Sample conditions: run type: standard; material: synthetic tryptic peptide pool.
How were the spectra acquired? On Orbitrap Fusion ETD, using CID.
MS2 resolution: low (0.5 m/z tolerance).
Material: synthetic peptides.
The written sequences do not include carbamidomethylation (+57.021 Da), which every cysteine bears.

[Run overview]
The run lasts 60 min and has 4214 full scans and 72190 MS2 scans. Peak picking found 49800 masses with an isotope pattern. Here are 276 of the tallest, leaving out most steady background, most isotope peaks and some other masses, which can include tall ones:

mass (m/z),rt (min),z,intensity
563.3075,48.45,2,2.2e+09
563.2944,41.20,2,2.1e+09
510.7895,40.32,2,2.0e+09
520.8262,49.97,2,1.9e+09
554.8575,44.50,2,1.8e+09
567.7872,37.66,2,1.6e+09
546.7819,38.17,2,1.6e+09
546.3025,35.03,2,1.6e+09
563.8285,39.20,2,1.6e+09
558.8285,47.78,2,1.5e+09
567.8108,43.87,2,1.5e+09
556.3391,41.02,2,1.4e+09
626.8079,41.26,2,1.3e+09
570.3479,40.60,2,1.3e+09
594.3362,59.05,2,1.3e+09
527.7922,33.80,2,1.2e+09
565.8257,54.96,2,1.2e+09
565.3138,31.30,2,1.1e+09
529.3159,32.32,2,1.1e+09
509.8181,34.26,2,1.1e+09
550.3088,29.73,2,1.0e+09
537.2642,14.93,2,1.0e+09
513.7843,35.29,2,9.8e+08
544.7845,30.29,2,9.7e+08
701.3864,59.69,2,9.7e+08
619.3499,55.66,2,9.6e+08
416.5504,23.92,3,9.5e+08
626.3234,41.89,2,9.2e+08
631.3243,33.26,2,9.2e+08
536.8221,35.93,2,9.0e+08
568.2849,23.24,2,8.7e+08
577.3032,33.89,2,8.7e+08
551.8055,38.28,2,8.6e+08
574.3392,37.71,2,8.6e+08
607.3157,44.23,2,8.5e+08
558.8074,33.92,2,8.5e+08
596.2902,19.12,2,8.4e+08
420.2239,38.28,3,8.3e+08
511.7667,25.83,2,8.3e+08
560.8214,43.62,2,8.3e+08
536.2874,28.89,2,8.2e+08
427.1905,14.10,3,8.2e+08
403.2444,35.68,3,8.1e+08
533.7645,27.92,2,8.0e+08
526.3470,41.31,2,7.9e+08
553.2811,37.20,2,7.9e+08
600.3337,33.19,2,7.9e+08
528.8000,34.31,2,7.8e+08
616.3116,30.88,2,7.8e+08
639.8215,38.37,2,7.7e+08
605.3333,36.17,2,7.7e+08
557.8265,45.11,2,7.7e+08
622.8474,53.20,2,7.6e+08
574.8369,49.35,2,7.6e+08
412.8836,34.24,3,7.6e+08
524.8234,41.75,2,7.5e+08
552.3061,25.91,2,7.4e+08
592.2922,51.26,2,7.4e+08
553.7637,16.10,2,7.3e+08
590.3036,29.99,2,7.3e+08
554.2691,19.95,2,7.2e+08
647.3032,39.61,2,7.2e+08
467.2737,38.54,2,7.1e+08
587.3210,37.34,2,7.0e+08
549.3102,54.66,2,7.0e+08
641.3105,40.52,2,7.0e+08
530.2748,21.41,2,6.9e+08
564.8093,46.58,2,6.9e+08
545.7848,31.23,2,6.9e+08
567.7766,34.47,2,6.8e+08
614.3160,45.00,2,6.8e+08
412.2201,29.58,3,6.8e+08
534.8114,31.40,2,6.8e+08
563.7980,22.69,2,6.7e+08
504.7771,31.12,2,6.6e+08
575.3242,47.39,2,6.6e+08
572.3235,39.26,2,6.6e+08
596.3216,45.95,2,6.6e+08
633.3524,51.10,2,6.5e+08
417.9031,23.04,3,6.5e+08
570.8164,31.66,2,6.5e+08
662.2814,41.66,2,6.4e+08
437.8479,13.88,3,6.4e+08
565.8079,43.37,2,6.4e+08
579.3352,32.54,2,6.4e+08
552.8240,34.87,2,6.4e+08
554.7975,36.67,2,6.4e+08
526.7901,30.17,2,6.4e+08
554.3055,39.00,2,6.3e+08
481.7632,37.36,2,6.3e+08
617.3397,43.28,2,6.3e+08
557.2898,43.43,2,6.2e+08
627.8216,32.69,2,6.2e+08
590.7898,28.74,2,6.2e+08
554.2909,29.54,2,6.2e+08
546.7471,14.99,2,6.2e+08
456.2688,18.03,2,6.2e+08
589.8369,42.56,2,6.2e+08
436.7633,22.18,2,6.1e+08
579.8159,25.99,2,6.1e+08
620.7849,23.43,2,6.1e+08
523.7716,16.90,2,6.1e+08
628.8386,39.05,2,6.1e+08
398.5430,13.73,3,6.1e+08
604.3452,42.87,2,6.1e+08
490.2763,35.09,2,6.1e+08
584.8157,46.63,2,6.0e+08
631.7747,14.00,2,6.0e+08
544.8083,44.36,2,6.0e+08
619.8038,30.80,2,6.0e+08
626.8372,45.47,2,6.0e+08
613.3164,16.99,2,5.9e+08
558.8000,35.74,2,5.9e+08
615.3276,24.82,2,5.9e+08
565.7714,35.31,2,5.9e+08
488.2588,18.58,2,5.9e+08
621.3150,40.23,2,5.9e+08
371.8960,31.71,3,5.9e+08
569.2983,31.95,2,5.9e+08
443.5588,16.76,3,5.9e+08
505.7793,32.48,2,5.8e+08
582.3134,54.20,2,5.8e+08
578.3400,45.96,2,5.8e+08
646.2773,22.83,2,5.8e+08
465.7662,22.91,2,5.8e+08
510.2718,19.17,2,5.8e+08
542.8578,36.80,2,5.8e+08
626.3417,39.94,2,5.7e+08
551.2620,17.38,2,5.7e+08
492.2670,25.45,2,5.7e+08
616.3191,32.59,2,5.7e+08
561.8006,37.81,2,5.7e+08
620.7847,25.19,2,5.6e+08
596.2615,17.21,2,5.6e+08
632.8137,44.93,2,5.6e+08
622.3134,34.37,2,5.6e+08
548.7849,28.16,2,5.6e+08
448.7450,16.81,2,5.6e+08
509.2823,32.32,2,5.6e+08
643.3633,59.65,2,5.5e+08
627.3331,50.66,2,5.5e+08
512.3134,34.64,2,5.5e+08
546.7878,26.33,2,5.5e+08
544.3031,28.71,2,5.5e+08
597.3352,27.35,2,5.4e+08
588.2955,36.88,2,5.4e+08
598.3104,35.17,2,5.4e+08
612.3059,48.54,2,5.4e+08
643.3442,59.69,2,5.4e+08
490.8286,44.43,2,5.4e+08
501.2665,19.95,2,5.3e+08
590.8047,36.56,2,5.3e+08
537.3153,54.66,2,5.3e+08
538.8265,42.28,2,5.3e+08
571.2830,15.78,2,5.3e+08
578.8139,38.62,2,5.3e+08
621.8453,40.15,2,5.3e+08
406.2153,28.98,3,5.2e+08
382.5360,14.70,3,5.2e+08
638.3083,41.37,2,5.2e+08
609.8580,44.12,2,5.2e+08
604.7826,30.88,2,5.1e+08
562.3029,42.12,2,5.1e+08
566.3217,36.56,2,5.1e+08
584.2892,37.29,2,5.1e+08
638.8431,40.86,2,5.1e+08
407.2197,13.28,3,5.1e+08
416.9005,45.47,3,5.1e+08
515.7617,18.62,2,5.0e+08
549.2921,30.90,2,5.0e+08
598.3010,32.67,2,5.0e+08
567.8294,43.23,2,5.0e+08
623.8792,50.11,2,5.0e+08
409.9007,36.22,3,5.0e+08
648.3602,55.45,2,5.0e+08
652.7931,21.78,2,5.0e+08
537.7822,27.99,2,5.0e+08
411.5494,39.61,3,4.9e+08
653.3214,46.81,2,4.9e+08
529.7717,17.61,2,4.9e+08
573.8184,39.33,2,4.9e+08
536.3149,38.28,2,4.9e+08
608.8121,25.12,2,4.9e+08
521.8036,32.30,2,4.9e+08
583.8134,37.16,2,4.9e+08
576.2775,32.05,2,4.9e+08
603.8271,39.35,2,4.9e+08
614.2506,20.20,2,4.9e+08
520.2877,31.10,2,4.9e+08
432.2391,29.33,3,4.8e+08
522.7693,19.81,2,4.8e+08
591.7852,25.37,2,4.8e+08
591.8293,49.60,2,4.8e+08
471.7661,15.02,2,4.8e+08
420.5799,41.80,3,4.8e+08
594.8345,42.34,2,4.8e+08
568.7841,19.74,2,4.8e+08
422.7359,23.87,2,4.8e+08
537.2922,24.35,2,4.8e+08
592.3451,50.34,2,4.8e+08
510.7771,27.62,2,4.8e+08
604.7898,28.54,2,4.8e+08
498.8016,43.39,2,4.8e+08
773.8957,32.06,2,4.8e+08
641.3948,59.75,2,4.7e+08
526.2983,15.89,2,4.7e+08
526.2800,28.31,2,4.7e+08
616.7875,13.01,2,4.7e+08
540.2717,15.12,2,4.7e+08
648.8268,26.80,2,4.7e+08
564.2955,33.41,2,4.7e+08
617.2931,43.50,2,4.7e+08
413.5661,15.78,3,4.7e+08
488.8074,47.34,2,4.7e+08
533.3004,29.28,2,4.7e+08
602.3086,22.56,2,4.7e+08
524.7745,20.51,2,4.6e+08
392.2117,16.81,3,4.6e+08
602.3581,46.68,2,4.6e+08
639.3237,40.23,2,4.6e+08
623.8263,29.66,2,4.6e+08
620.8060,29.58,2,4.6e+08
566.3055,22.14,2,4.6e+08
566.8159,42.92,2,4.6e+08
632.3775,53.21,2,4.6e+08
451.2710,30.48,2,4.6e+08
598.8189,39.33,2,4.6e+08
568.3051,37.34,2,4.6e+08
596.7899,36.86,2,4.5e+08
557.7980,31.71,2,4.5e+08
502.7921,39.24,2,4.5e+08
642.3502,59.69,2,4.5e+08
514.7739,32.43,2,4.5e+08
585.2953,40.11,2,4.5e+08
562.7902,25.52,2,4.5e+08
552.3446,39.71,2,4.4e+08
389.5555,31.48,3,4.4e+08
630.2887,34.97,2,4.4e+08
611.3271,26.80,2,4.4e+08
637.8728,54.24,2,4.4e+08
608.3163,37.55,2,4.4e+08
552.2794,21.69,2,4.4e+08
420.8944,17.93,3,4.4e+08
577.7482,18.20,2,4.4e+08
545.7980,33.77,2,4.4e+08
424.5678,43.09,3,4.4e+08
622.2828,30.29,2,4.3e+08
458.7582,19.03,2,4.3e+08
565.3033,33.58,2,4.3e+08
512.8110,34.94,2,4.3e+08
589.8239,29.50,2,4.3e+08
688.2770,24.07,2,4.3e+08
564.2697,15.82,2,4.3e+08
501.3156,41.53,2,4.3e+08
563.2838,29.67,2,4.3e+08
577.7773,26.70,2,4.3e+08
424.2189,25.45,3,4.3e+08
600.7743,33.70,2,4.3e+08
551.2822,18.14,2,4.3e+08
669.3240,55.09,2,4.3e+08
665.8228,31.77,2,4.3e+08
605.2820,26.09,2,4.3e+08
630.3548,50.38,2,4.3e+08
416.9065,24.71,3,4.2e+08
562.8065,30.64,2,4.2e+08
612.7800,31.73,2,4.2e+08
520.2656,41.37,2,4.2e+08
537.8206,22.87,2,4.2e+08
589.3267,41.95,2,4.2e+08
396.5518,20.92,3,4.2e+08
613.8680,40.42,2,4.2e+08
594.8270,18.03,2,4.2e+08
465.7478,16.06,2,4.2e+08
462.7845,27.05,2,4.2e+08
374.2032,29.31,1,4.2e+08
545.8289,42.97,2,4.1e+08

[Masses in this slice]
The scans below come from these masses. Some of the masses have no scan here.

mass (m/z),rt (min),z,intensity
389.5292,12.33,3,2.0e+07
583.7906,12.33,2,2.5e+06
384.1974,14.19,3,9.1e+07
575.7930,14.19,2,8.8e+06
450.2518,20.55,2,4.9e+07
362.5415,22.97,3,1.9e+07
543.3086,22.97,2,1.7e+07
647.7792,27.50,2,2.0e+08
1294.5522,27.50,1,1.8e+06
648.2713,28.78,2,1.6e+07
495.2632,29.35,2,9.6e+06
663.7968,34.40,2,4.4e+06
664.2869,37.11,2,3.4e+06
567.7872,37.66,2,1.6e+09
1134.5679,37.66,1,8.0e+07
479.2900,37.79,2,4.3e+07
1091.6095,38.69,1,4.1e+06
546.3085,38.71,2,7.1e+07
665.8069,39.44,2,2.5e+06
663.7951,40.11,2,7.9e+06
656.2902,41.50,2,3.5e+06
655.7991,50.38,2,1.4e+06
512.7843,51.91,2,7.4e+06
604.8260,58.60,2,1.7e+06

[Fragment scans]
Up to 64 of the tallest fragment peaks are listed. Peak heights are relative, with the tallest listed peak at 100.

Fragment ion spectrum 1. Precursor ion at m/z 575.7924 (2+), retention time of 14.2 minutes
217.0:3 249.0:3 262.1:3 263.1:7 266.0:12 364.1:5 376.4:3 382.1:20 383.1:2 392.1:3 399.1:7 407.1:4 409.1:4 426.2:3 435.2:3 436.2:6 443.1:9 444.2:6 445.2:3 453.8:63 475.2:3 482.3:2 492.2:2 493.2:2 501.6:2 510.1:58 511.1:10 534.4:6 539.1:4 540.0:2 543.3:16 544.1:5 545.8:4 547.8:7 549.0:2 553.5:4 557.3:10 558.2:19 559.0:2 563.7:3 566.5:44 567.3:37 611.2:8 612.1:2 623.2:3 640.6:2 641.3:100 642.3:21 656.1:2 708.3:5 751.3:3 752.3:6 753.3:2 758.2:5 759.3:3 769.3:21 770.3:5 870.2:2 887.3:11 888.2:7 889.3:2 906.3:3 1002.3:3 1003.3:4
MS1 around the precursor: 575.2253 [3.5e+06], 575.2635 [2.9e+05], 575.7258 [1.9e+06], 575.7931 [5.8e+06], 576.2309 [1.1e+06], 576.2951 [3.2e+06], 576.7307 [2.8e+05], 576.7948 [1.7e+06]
Peak labels: 217.0 -> a2, 364.1 -> b3-18, 382.1 -> b3, 383.1 -> b3 M+1, 443.1 -> y4, 453.8 -> y8(2+), 482.3 -> a4, 492.2 -> b4-18, 493.2 -> b4-17, 510.1 -> b4, 511.1 -> b4 M+1, 566.5 -> p-18(2+), 623.2 -> y6-18, 641.3 -> y6, 642.3 -> y6 M+1, 708.3 -> b6, 751.3 -> y7-18, 752.3 -> y7-17, 753.3 -> y7-17 M+1, 769.3 -> y7, 770.3 -> y7 M+1, 906.3 -> y8
Top hit: MLHQPTPGNR, probability 99%

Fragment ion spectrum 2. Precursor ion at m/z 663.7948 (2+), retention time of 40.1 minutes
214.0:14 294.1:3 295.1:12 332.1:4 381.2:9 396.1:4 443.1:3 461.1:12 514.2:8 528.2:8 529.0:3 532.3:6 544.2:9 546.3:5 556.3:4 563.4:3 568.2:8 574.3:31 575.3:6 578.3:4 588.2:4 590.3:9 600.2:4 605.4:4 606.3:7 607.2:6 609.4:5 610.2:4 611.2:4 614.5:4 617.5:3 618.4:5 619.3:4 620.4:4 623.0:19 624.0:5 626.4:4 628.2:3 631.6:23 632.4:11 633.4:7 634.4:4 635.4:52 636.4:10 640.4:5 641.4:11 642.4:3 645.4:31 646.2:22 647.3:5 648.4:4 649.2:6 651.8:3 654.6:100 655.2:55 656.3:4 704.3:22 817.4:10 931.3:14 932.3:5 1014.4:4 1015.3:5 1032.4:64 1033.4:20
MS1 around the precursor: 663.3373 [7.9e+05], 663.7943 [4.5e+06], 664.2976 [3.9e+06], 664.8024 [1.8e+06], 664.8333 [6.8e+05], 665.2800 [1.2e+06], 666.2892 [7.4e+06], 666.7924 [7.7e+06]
Peak labels: 294.1 -> y2, 295.1 -> b2, 381.2 -> y3, 396.1 -> b3, 544.2 -> y4, 590.3 -> y9(2+), 606.3 -> b5-17, 654.6 -> p-18(2+), 704.3 -> y5, 817.4 -> y6, 931.3 -> y7, 932.3 -> y7 M+1, 1014.4 -> y8-18, 1032.4 -> y8, 1033.4 -> b8
Top hit: FM[Oxidation]TNLCYSFK, probability 99%

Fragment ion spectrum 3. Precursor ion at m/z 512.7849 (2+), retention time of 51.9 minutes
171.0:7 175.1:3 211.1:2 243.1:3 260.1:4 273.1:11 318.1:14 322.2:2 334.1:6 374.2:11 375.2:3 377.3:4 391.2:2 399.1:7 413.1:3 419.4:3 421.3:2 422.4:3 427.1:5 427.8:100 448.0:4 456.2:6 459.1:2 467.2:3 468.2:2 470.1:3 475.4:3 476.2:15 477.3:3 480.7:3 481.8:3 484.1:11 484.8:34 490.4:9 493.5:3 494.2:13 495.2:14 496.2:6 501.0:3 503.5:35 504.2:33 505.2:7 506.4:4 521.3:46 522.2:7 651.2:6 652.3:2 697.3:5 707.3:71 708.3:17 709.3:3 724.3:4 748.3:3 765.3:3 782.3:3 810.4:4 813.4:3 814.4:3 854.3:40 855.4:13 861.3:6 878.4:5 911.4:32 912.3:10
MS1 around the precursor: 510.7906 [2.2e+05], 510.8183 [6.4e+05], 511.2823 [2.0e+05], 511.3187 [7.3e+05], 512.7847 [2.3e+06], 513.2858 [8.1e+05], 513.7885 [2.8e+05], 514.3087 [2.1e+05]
Peak labels: 171.0 -> b2, 243.1 -> y2-17, 260.1 -> y2, 318.1 -> b3, 374.2 -> y3, 375.2 -> y3 M+1, 427.8 -> y6(2+), 476.2 -> a4, 484.1 -> y7(2+), 503.5 -> p-18(2+), 521.3 -> y4, 522.2 -> y4 M+1, 651.2 -> b5, 652.3 -> b5 M+1, 707.3 -> y5, 708.3 -> y5 M+1, 748.3 -> b6-17, 765.3 -> b6, 854.3 -> y6, 855.4 -> y6 M+1, 861.3 -> b7-17, 878.4 -> b7
Top hit: GIFWFNIK, probability 99%

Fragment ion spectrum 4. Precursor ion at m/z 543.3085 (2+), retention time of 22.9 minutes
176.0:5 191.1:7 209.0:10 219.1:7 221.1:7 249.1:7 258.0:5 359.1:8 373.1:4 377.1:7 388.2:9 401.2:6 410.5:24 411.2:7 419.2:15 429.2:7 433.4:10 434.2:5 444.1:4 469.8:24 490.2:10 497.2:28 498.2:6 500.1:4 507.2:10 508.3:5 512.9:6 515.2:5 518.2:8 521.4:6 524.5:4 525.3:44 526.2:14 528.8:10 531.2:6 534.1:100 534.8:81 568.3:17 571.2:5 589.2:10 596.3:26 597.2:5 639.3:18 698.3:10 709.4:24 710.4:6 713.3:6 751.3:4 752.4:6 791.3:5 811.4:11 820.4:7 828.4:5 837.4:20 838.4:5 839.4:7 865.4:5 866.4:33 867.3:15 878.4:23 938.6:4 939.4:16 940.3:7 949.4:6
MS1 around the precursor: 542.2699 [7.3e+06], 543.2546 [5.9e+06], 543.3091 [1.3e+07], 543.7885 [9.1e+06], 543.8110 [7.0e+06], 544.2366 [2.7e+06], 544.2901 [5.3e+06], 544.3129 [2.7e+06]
Peak labels: 221.1 -> a2, 249.1 -> b2, 258.0 -> y2-17, 359.1 -> b3-18, 377.1 -> b3, 388.2 -> y3, 419.2 -> y7(2+), 469.8 -> y8(2+), 490.2 -> b4, 507.2 -> y4-18, 525.3 -> y4, 526.2 -> y4 M+1, 534.1 -> p-18(2+), 596.3 -> y5, 597.2 -> y5 M+1, 698.3 -> b6, 709.4 -> y6, 710.4 -> y6 M+1, 811.4 -> b7, 820.4 -> y7-17, 837.4 -> y7, 838.4 -> y7 M+1, 938.6 -> y8, 939.4 -> b8, 940.3 -> b8 M+1
Top hit: FTQLAHLQK, probability 99%

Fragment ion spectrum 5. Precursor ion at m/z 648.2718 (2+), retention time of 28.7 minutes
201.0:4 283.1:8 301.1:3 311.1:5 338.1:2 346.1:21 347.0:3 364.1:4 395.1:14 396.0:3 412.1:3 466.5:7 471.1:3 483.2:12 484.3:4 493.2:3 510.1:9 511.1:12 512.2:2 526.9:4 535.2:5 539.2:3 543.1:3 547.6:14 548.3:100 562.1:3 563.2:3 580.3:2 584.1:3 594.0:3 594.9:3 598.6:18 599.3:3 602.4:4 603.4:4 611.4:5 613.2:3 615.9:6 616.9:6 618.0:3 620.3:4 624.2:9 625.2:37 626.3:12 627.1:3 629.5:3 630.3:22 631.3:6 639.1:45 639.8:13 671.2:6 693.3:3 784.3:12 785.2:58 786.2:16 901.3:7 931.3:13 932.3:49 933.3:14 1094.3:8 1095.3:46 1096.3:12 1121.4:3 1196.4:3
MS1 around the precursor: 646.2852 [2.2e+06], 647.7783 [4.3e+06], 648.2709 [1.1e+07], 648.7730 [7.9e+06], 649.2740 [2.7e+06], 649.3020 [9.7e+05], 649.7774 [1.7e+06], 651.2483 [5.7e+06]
Peak labels: 201.0 -> b2, 338.1 -> y2, 346.1 -> b3-18, 364.1 -> b3, 395.1 -> y3, 396.0 -> y3 M+1, 483.2 -> a4, 510.1 -> y4, 511.1 -> b4, 512.2 -> b4 M+1, 548.3 -> y8(2+), 598.6 -> y9(2+), 625.2 -> y5, 626.3 -> y5 M+1, 639.1 -> p-18(2+), 671.2 -> b5, 785.2 -> y6, 901.3 -> b7, 932.3 -> y7, 933.3 -> y7 M+1, 1095.3 -> y8, 1096.3 -> y8 M+1, 1121.4 -> b9, 1196.4 -> y9
Top hit: VTYFCN[Deamidated]DGYR, probability 99%

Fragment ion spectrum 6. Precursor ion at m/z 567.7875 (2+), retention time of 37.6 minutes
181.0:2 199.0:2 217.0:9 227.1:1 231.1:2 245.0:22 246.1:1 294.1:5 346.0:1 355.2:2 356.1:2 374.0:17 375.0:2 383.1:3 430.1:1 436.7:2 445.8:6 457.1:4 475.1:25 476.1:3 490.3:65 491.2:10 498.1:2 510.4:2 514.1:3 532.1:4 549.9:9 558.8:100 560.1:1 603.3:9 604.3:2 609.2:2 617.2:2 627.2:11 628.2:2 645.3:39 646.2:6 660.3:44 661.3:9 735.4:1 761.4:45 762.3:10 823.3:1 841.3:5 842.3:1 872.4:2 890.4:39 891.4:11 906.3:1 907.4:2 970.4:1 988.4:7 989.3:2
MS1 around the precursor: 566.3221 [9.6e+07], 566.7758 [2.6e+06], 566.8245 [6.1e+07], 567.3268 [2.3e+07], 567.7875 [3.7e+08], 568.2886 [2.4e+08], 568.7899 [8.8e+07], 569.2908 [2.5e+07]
Peak labels: 217.0 -> a2, 245.0 -> b2, 294.1 -> y2, 356.1 -> b3-18, 374.0 -> b3, 375.0 -> b3 M+1, 436.7 -> y8-18(2+), 445.8 -> y8(2+), 457.1 -> b4-18, 475.1 -> b4, 476.1 -> b4 M+1, 490.3 -> y4, 491.2 -> y4 M+1, 510.4 -> y9(2+), 514.1 -> b5-18, 532.1 -> b5, 558.8 -> p-18(2+), 603.3 -> y5, 604.3 -> y5 M+1, 627.2 -> b6-18, 628.2 -> b6-18 M+1, 645.3 -> b6, 646.2 -> b6 M+1, 660.3 -> y6, 661.3 -> y6 M+1, 761.4 -> y7, 762.3 -> y7 M+1, 841.3 -> b8, 842.3 -> b8 M+1, 890.4 -> y8, 891.4 -> y8 M+1, 970.4 -> b9-18, 988.4 -> b9, 989.3 -> b9 M+1
Top hit: DEETGLPVFK, probability 99%

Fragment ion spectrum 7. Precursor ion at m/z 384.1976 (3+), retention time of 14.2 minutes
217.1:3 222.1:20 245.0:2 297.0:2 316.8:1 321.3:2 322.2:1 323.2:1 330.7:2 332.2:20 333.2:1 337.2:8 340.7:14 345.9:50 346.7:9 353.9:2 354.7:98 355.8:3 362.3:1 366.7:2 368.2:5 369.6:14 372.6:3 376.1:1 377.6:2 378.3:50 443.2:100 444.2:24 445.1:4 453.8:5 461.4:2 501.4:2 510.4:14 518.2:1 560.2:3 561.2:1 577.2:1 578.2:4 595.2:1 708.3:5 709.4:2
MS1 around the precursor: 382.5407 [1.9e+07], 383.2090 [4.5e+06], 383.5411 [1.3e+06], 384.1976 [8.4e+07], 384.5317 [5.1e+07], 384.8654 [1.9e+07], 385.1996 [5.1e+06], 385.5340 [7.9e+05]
Same neutral mass as scan 1, in a different charge state and at about the same time. Recurring here: scan 1's b6, y4 and y8(2+).
Peak labels: 217.1 -> a2, 222.1 -> y4(2+), 245.0 -> b2, 340.7 -> y9(3+), 345.9 -> y3 or b6-18(2+), 354.7 -> b6(2+), 378.3 -> p-18(3+), 443.2 -> y4, 444.2 -> y4 M+1, 453.8 -> y8(2+), 510.4 -> y9(2+) or b4, 708.3 -> b6, 709.4 -> b6 M+1
Top hit: MLHQPTPGNR, probability 90%

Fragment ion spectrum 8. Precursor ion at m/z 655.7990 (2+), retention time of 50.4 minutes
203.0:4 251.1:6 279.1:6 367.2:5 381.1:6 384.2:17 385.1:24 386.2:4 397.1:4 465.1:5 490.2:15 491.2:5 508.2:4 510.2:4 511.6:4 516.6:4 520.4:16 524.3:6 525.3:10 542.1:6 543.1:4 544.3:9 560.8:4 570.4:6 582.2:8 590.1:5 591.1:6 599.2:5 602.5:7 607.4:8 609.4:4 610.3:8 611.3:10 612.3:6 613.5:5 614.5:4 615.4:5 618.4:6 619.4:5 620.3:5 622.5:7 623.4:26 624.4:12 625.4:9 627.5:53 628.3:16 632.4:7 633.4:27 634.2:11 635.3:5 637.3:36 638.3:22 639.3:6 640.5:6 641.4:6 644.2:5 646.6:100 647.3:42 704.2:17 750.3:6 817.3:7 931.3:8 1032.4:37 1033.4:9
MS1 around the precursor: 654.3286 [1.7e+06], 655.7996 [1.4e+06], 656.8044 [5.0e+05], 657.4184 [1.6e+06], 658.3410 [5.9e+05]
Compared with scan 2, the neutral mass is about 15.99 Da lighter. Recurring here: that scan's y3, y4, y5, y6, y7 and y8. Shifted by that mass, divided by the ion's charge: that scan's b2 to 279.1, y9(2+) to 582.2.
Peak labels: 251.1 -> a2, 279.1 -> b2, 381.1 -> y3, 544.3 -> y4, 582.2 -> y9(2+), 590.1 -> b5-17, 607.4 -> b5, 646.6 -> p-18(2+), 704.2 -> y5, 817.3 -> y6, 931.3 -> y7, 1032.4 -> y8, 1033.4 -> y8 M+1
Top hit: FMTNLCYSFK, probability 99%

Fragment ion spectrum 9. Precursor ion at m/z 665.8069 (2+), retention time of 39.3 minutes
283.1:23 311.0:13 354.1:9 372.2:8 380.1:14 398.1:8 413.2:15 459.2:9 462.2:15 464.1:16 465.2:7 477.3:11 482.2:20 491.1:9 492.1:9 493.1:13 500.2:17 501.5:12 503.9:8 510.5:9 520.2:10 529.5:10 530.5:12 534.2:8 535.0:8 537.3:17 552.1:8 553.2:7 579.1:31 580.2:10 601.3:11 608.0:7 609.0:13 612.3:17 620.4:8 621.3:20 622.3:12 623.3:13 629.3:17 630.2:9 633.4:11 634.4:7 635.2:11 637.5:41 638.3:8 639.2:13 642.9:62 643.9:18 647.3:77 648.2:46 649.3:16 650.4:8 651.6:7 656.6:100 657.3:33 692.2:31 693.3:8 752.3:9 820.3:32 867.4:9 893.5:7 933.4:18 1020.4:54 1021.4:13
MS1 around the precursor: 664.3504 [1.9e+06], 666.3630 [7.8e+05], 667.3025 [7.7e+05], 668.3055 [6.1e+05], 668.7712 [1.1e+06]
Peak labels: 283.1 -> a2, 311.0 -> b2, 380.1 -> b3-18, 398.1 -> b3, 464.1 -> y3, 579.1 -> y4, 580.2 -> y4 M+1, 621.3 -> b5-18, 639.2 -> b5, 656.6 -> p-18(2+), 692.2 -> y5, 693.3 -> y5 M+1, 752.3 -> b6, 820.3 -> y6, 867.4 -> b7, 933.4 -> y7, 1020.4 -> y8, 1021.4 -> y8 M+1
Top hit: YFSLQLDECR, probability 99%

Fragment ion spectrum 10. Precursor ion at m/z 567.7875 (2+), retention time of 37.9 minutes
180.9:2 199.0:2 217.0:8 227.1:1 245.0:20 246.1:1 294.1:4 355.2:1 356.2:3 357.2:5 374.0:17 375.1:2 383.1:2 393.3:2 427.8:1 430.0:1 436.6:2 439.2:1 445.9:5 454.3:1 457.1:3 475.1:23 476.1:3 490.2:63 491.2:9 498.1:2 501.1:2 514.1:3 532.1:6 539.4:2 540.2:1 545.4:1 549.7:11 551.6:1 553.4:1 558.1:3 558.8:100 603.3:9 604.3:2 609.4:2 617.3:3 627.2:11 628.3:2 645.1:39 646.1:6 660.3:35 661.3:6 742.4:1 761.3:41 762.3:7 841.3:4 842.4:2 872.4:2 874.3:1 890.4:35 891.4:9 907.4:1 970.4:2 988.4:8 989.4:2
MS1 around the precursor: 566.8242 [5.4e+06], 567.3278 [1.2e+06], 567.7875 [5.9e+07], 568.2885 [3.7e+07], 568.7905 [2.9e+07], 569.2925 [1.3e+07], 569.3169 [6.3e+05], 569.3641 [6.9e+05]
The same precursor as scan 6 and at about the same time. Shared peaks include scan 6's b9, y2, y4, y5, y6, y7, y8 and y8(2+).
Peak labels: 217.0 -> a2, 245.0 -> b2, 294.1 -> y2, 356.2 -> b3-18, 374.0 -> b3, 436.6 -> y8-18(2+), 445.9 -> y8(2+), 457.1 -> b4-18, 475.1 -> b4, 476.1 -> b4 M+1, 490.2 -> y4, 491.2 -> y4 M+1, 514.1 -> b5-18, 532.1 -> b5, 558.8 -> p-18(2+), 603.3 -> y5, 604.3 -> y5 M+1, 617.3 -> a6, 627.2 -> b6-18, 628.3 -> b6-18 M+1, 645.1 -> b6, 646.1 -> b6 M+1, 660.3 -> y6, 661.3 -> y6 M+1, 761.3 -> y7, 762.3 -> y7 M+1, 841.3 -> b8, 842.4 -> b8 M+1, 890.4 -> y8, 891.4 -> y8 M+1, 988.4 -> b9, 989.4 -> b9 M+1
Top hit: DEETGLPVFK, probability 99%

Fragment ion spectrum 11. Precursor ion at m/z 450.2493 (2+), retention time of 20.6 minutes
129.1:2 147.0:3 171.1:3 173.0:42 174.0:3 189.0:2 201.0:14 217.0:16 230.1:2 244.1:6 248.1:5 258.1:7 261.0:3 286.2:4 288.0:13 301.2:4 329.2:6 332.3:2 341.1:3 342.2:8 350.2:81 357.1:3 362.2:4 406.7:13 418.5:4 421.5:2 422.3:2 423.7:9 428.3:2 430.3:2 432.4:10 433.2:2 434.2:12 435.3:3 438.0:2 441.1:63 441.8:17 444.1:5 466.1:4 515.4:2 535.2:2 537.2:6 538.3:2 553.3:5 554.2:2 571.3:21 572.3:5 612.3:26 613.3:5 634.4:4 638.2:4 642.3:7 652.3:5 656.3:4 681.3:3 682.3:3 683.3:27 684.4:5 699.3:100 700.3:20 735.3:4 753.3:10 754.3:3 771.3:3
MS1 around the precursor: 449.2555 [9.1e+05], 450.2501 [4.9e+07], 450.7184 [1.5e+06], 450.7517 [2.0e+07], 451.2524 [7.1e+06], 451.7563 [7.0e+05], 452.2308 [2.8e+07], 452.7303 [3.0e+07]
Peak labels: 129.1 -> y1-18, 147.0 -> y1, 173.0 -> a2, 201.0 -> b2, 248.1 -> y2, 258.1 -> b3, 301.2 -> a4, 350.2 -> y7(2+), 406.7 -> y8(2+), 434.2 -> y4, 435.3 -> y4 M+1, 441.1 -> p-18(2+), 466.1 -> b5, 535.2 -> b6-18, 571.3 -> y5, 572.3 -> y5 M+1, 634.4 -> b7-18, 642.3 -> y6, 652.3 -> b7, 681.3 -> y7-18, 699.3 -> y7, 700.3 -> y7 M+1, 735.3 -> b8-18, 753.3 -> b8, 754.3 -> b8 M+1
Top hit: SLGAHSVTK, probability 99%

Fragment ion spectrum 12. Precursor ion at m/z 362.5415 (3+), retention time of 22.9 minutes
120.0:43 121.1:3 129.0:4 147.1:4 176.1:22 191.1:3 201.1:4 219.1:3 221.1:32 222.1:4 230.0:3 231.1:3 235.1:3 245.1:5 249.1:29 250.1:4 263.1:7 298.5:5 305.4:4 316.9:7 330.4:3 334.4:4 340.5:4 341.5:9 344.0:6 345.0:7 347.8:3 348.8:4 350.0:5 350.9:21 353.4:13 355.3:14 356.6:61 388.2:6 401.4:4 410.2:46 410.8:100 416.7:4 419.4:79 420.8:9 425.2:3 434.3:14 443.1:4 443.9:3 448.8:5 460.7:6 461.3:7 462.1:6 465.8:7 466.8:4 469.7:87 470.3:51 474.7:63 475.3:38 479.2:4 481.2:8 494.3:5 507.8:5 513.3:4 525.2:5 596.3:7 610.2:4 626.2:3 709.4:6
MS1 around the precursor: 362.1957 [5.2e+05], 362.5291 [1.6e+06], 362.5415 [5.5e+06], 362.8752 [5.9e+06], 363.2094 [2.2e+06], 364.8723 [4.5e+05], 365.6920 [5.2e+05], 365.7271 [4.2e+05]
Same neutral mass as scan 4, at another charge and at about the same time. Recurring here: that scan's b2, y3, y4, y5, y6, y7(2+) and y8(2+).
Peak labels: 120.0 -> immonium F, 147.1 -> y1, 176.1 -> y4(3+), 221.1 -> a2, 249.1 -> b2, 341.5 -> b6-17(2+), 355.3 -> y6(2+), 356.6 -> p-18(3+), 388.2 -> y3, 419.4 -> y7(2+), 469.7 -> y8(2+), 525.2 -> y4, 596.3 -> y5, 709.4 -> y6
Top hit: FTQLAHLQK, probability 99%

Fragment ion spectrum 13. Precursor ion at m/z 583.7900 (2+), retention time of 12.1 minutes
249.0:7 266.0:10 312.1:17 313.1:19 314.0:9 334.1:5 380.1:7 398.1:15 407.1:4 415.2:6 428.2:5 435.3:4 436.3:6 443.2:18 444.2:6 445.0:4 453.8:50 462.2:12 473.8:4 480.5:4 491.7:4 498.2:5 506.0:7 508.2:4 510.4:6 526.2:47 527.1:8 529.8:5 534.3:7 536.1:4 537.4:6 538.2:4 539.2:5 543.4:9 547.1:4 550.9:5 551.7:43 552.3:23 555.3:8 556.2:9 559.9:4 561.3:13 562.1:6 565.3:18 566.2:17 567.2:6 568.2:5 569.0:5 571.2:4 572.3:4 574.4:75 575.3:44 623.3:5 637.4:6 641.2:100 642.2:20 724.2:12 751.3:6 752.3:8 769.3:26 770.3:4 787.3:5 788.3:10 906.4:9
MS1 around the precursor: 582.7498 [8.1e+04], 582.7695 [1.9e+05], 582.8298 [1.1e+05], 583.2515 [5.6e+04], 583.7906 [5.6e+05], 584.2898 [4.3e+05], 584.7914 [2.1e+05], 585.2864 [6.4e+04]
Compared with scan 7, the neutral mass is about 15.99 Da heavier. Shared peaks include scan 7's y4 and y8(2+). Moved by the same mass: that scan's b6 to 724.2.
Peak labels: 312.1 -> b5(2+) or y6-18(2+), 380.1 -> b3-18, 398.1 -> b3, 443.2 -> y4, 444.2 -> y4 M+1, 453.8 -> y8(2+), 498.2 -> a4, 508.2 -> b4-18, 526.2 -> b4, 527.1 -> b4 M+1, 574.4 -> p-18(2+), 641.2 -> y6, 642.2 -> y6 M+1, 724.2 -> b6, 751.3 -> y7-18, 752.3 -> y7-17, 769.3 -> y7, 770.3 -> y7 M+1, 906.4 -> y8
Top hit: M[Oxidation]LHQPTPGNR, probability 99%

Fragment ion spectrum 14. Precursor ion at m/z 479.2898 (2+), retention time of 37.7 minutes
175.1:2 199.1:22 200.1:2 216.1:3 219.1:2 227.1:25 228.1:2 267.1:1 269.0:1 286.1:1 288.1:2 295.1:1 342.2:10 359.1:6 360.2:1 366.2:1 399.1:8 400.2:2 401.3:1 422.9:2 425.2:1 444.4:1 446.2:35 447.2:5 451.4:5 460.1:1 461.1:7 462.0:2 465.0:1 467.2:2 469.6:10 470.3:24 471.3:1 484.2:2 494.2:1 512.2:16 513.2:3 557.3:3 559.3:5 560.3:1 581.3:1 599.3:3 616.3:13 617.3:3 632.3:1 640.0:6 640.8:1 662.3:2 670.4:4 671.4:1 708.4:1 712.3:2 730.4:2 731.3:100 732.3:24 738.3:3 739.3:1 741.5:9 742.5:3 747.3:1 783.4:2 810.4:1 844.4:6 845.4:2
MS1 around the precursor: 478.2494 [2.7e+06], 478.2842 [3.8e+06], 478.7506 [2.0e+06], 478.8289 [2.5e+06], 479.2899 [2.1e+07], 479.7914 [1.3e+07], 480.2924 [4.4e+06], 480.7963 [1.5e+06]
Peak labels: 175.1 -> y1, 199.1 -> a2, 227.1 -> b2, 288.1 -> y2, 342.2 -> b3, 359.1 -> y3, 360.2 -> y3 M+1, 399.1 -> b4, 400.2 -> b4 M+1, 446.2 -> y4, 447.2 -> y4 M+1, 470.3 -> p-18(2+), 484.2 -> a5, 512.2 -> b5, 513.2 -> b5 M+1, 559.3 -> y5, 560.3 -> y5 M+1, 616.3 -> y6, 617.3 -> y6 M+1, 670.4 -> b7, 671.4 -> b7 M+1, 731.3 -> y7, 732.3 -> y7 M+1, 783.4 -> b8, 844.4 -> y8, 845.4 -> y8 M+1
Top hit: ILDGISALR, probability 99%

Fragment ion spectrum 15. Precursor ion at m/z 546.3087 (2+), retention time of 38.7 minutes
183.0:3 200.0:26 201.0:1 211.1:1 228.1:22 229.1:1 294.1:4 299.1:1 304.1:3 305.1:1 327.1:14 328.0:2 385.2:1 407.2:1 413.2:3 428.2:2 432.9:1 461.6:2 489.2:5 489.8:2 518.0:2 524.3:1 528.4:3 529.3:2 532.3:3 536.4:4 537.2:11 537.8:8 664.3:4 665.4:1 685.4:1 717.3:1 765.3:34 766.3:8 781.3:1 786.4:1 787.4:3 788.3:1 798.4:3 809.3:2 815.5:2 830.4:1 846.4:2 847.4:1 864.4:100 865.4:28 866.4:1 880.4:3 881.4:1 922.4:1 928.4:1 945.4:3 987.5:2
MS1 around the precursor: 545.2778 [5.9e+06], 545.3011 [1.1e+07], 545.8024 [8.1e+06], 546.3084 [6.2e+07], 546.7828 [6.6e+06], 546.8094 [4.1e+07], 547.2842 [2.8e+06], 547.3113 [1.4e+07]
Peak labels: 200.0 -> a2, 228.1 -> b2, 294.1 -> y2, 327.1 -> b3, 428.2 -> b4, 489.2 -> y8(2+), 536.4 -> y4, 537.2 -> p-18(2+), 664.3 -> y5, 665.4 -> y5 M+1, 765.3 -> y6, 766.3 -> y6 M+1, 798.4 -> b7, 864.4 -> y7, 865.4 -> y7 M+1, 945.4 -> b8
Top hit: NIVTQEIFK, probability 99%

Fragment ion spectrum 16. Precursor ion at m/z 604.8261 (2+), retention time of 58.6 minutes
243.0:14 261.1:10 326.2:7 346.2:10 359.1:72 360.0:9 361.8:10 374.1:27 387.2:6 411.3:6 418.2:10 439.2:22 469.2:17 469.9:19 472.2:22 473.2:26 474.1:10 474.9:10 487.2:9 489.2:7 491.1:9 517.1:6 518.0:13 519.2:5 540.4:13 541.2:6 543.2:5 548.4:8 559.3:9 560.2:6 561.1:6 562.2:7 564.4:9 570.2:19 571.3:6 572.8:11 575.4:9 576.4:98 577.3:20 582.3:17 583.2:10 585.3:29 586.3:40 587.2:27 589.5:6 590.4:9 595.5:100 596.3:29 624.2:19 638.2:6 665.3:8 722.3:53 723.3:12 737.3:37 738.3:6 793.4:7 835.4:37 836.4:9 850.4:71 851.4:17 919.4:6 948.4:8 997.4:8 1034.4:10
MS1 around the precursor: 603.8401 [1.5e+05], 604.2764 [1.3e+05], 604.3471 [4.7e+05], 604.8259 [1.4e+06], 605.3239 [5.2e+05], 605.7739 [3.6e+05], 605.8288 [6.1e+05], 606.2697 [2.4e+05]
Peak labels: 243.0 -> b2-18, 261.1 -> b2, 346.2 -> a3, 359.1 -> y3, 360.0 -> y3 M+1, 374.1 -> b3, 418.2 -> y8(2+), 469.2 -> y4-18, 474.9 -> y9(2+), 487.2 -> y4, 595.5 -> p-18(2+), 665.3 -> b6, 722.3 -> b7, 723.3 -> b7 M+1, 835.4 -> y8, 836.4 -> y8 M+1, 850.4 -> b8, 851.4 -> b8 M+1, 919.4 -> a9, 948.4 -> y9, 1034.4 -> b10
Top hit: FLLM[Oxidation]SGGKPSR, probability 99%

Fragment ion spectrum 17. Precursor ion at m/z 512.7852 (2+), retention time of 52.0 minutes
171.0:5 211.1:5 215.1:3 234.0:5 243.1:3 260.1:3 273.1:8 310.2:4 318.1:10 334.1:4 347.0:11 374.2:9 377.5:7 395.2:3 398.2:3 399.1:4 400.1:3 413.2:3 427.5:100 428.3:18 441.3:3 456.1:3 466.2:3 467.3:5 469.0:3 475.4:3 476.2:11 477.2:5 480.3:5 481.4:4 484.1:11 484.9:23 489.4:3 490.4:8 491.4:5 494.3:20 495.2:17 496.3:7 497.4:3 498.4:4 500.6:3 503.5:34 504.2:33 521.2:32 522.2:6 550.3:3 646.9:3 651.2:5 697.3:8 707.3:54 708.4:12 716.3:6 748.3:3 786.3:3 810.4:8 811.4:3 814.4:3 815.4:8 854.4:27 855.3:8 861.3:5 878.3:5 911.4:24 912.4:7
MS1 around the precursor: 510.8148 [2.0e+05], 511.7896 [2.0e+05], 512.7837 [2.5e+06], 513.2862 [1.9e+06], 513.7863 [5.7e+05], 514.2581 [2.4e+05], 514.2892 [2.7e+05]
The same precursor as scan 3 and at about the same time. Shared peaks include scan 3's b7, y2, y3, y4, y5, y6, y6(2+) and y7(2+).
Peak labels: 171.0 -> b2, 260.1 -> y2, 318.1 -> b3, 374.2 -> y3, 427.5 -> y6(2+), 476.2 -> a4, 484.1 -> y7(2+), 503.5 -> p-18(2+), 521.2 -> y4, 522.2 -> y4 M+1, 651.2 -> b5, 707.3 -> y5, 708.4 -> y5 M+1, 748.3 -> b6-17, 854.4 -> y6, 855.3 -> y6 M+1, 861.3 -> b7-17, 878.3 -> b7
Top hit: GIFWFNIK, probability 99%

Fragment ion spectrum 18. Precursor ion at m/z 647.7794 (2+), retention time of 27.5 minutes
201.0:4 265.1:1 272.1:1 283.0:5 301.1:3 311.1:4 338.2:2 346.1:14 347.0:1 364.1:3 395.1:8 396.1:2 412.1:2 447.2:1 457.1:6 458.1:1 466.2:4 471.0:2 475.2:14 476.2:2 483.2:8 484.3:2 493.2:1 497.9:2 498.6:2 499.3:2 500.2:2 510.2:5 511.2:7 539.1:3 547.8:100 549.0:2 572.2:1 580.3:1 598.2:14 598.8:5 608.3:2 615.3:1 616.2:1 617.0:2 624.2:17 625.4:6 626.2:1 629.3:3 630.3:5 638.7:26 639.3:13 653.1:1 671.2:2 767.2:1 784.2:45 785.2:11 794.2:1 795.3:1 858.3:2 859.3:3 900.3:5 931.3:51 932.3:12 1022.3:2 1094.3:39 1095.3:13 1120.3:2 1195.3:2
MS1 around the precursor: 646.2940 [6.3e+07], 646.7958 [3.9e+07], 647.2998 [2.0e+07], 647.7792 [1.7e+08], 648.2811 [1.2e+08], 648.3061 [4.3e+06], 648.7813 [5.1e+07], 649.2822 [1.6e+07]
Against scan 5, this peptide measures about 0.98 Da lighter. The peaks in common include that scan's b2, b3, b4, b5, y2, y3, y4 and y9(2+).
Peak labels: 201.0 -> b2, 338.2 -> y2, 346.1 -> b3-18, 364.1 -> b3, 395.1 -> y3, 396.1 -> y3 M+1, 457.1 -> y7-18(2+), 466.2 -> y7(2+), 483.2 -> a4, 510.2 -> y4, 511.2 -> b4, 547.8 -> y8(2+), 598.2 -> y9(2+), 624.2 -> y5, 625.4 -> y5 M+1, 638.7 -> p-18(2+), 671.2 -> b5, 784.2 -> y6, 900.3 -> b7, 931.3 -> y7, 932.3 -> y7 M+1, 1094.3 -> y8, 1095.3 -> y8 M+1, 1120.3 -> b9, 1195.3 -> y9
Top hit: VTYFCNDGYR, probability 99%

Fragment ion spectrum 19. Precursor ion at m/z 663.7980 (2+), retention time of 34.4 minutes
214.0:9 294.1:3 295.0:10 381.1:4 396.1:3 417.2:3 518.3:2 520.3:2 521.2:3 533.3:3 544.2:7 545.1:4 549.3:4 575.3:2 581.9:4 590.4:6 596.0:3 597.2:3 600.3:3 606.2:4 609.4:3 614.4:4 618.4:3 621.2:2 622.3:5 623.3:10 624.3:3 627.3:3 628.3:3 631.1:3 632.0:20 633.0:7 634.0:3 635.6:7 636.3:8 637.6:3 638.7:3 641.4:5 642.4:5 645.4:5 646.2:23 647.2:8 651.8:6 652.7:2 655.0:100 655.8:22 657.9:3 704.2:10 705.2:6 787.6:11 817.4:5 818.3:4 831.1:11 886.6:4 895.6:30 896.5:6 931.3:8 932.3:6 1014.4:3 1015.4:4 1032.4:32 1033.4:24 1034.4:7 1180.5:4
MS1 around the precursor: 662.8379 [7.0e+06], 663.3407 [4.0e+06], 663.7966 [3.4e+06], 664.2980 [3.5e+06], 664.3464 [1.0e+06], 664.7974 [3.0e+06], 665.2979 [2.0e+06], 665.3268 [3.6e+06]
Same precursor as scan 2, but 6 min earlier. Recurring here: scan 2's b8, y2, y3, y4, y5, y6, y7 and y8.
Peak labels: 294.1 -> y2, 295.0 -> b2, 381.1 -> y3, 396.1 -> b3, 544.2 -> y4, 545.1 -> y4 M+1, 606.2 -> b5-17, 623.3 -> b5, 624.3 -> b5 M+1, 655.0 -> p-18(2+), 704.2 -> y5, 705.2 -> y5 M+1, 817.4 -> y6, 931.3 -> y7, 1014.4 -> y8-18, 1032.4 -> y8, 1033.4 -> b8, 1034.4 -> b8 M+1, 1180.5 -> b9
Top hit: FM[Oxidation]TNLCYSFK, probability 99%

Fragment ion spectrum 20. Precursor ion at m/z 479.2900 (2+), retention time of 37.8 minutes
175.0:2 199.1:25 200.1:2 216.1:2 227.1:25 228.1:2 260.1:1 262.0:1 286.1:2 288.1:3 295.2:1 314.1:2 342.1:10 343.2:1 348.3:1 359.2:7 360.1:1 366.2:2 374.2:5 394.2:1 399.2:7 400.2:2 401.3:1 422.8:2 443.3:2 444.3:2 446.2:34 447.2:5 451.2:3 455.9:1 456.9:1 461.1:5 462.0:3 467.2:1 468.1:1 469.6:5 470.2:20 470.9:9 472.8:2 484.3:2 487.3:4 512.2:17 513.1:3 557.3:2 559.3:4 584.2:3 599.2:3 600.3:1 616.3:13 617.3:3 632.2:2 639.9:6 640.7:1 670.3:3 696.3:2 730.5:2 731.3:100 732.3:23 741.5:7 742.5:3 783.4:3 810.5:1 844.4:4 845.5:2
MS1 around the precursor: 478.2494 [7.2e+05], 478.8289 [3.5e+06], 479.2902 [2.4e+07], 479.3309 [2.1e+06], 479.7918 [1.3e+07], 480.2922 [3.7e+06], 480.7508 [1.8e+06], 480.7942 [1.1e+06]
The same precursor as scan 14 and at about the same time. Recurring here: scan 14's b8, y2, y3, y4, y5, y6, y7 and y8.
Peak labels: 199.1 -> a2, 227.1 -> b2, 288.1 -> y2, 342.1 -> b3, 359.2 -> y3, 360.1 -> y3 M+1, 366.2 -> y7(2+), 399.2 -> b4, 400.2 -> b4 M+1, 422.8 -> y8(2+), 446.2 -> y4, 447.2 -> y4 M+1, 470.2 -> p-18(2+), 512.2 -> b5, 513.1 -> b5 M+1, 559.3 -> y5, 616.3 -> y6, 617.3 -> y6 M+1, 670.3 -> b7, 731.3 -> y7, 732.3 -> y7 M+1, 783.4 -> b8, 844.4 -> y8, 845.5 -> y8 M+1
Top hit: ILDGISALR, probability 99%

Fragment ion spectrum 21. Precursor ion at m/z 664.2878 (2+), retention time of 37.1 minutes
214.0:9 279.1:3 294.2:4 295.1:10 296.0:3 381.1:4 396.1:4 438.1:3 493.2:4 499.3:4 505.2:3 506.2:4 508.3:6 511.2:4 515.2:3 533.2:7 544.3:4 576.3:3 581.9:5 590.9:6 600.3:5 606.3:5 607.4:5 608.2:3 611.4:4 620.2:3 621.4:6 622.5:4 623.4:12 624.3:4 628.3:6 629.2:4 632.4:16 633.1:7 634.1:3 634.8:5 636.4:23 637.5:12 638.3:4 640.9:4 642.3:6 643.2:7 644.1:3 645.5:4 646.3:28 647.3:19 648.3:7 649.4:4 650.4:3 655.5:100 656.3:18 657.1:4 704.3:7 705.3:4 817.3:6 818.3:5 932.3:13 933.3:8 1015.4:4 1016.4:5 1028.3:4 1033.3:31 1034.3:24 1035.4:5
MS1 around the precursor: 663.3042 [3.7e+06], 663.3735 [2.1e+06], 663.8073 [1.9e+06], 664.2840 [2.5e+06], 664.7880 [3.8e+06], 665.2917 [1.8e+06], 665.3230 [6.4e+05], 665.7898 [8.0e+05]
Compared with scan 19, this peptide measures about 0.98 Da heavier. Shared peaks include scan 19's b2, b3, y2, y3, y4, y5 and y6.
Peak labels: 294.2 -> y2, 295.1 -> b2, 381.1 -> y3, 396.1 -> b3, 493.2 -> b4-18, 511.2 -> b4, 544.3 -> y4, 655.5 -> p-18(2+), 704.3 -> y5, 705.3 -> y5 M+1, 817.3 -> y6, 932.3 -> y7, 933.3 -> y7 M+1, 1015.4 -> y8-18, 1033.3 -> y8
Top hit: FM[Oxidation]TN[Deamidated]LCYSFK, probability 99%

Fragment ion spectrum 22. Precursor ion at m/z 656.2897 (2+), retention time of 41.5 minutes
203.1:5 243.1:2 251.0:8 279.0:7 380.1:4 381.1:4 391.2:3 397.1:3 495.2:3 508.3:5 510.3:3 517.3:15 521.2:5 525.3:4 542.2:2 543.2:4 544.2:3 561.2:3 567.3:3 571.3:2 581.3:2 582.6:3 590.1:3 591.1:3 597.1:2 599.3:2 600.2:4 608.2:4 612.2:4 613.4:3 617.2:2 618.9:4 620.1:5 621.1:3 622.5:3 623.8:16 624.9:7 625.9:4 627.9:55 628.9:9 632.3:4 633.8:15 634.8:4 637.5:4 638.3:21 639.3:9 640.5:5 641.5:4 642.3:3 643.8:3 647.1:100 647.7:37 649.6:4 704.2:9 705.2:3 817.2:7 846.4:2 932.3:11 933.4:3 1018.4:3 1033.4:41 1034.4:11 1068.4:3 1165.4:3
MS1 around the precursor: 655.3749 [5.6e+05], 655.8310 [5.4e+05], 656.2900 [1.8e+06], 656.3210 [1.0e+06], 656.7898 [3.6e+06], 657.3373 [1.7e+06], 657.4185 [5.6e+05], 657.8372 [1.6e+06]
Compared with scan 8, the neutral mass is about 0.98 Da heavier. Shared peaks include that scan's b2, y3, y4, y5 and y6.
Peak labels: 251.0 -> a2, 279.0 -> b2, 380.1 -> b3, 381.1 -> y3, 495.2 -> b4, 517.3 -> y8(2+), 544.2 -> y4, 608.2 -> b5, 647.1 -> p-18(2+), 704.2 -> y5, 705.2 -> y5 M+1, 817.2 -> y6, 932.3 -> y7, 933.4 -> y7 M+1, 1018.4 -> b8, 1033.4 -> y8, 1034.4 -> y8 M+1, 1165.4 -> b9
Top hit: FMTN[Deamidated]LCYSFK, probability 99%

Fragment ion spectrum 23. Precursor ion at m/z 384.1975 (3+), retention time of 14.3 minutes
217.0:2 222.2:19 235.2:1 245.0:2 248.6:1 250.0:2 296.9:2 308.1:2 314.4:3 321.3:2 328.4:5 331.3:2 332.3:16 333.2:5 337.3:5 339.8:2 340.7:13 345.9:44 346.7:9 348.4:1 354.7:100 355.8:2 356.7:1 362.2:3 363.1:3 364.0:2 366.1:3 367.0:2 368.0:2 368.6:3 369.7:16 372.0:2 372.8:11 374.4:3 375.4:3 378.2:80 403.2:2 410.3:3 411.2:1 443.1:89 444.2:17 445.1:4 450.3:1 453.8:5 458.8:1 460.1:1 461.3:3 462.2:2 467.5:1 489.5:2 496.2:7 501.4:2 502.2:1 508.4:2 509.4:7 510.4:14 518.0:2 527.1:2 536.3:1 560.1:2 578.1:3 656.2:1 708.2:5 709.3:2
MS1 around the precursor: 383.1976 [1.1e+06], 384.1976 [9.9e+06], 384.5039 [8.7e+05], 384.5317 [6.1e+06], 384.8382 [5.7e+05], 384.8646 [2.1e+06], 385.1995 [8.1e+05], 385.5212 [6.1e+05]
Same precursor as scan 7 and at about the same time. The peaks in common include scan 7's b6, b6(2+), y4, y4(2+), y8(2+) and y9(3+).
Peak labels: 222.2 -> y4(2+), 321.3 -> y6(2+), 340.7 -> y9(3+), 345.9 -> y3, 354.7 -> b6(2+), 378.2 -> p-18(3+), 443.1 -> y4, 444.2 -> y4 M+1, 453.8 -> y8(2+), 510.4 -> y9(2+), 708.2 -> b6, 709.3 -> b6 M+1
Top hit: MLHQPTPGNR, probability 90%

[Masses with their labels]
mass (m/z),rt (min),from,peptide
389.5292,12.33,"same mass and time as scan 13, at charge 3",M[Oxidation]LHQPTPGNR
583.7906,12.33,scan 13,M[Oxidation]LHQPTPGNR
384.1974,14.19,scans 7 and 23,MLHQPTPGNR
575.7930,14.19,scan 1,MLHQPTPGNR
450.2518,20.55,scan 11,SLGAHSVTK
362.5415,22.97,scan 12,FTQLAHLQK
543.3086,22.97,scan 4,FTQLAHLQK
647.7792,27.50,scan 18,VTYFCNDGYR
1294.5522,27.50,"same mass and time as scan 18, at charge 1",VTYFCNDGYR
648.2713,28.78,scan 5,VTYFCN[Deamidated]DGYR
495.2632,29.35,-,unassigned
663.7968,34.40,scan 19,FM[Oxidation]TNLCYSFK
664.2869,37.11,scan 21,FM[Oxidation]TN[Deamidated]LCYSFK
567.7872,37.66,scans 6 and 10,DEETGLPVFK
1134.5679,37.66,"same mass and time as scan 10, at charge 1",DEETGLPVFK
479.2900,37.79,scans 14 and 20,ILDGISALR
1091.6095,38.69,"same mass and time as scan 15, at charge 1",NIVTQEIFK
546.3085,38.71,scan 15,NIVTQEIFK
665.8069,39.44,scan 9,YFSLQLDECR
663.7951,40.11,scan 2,FM[Oxidation]TNLCYSFK
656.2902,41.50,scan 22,FMTN[Deamidated]LCYSFK
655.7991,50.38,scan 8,FMTNLCYSFK
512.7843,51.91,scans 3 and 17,GIFWFNIK
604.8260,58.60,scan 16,FLLM[Oxidation]SGGKPSR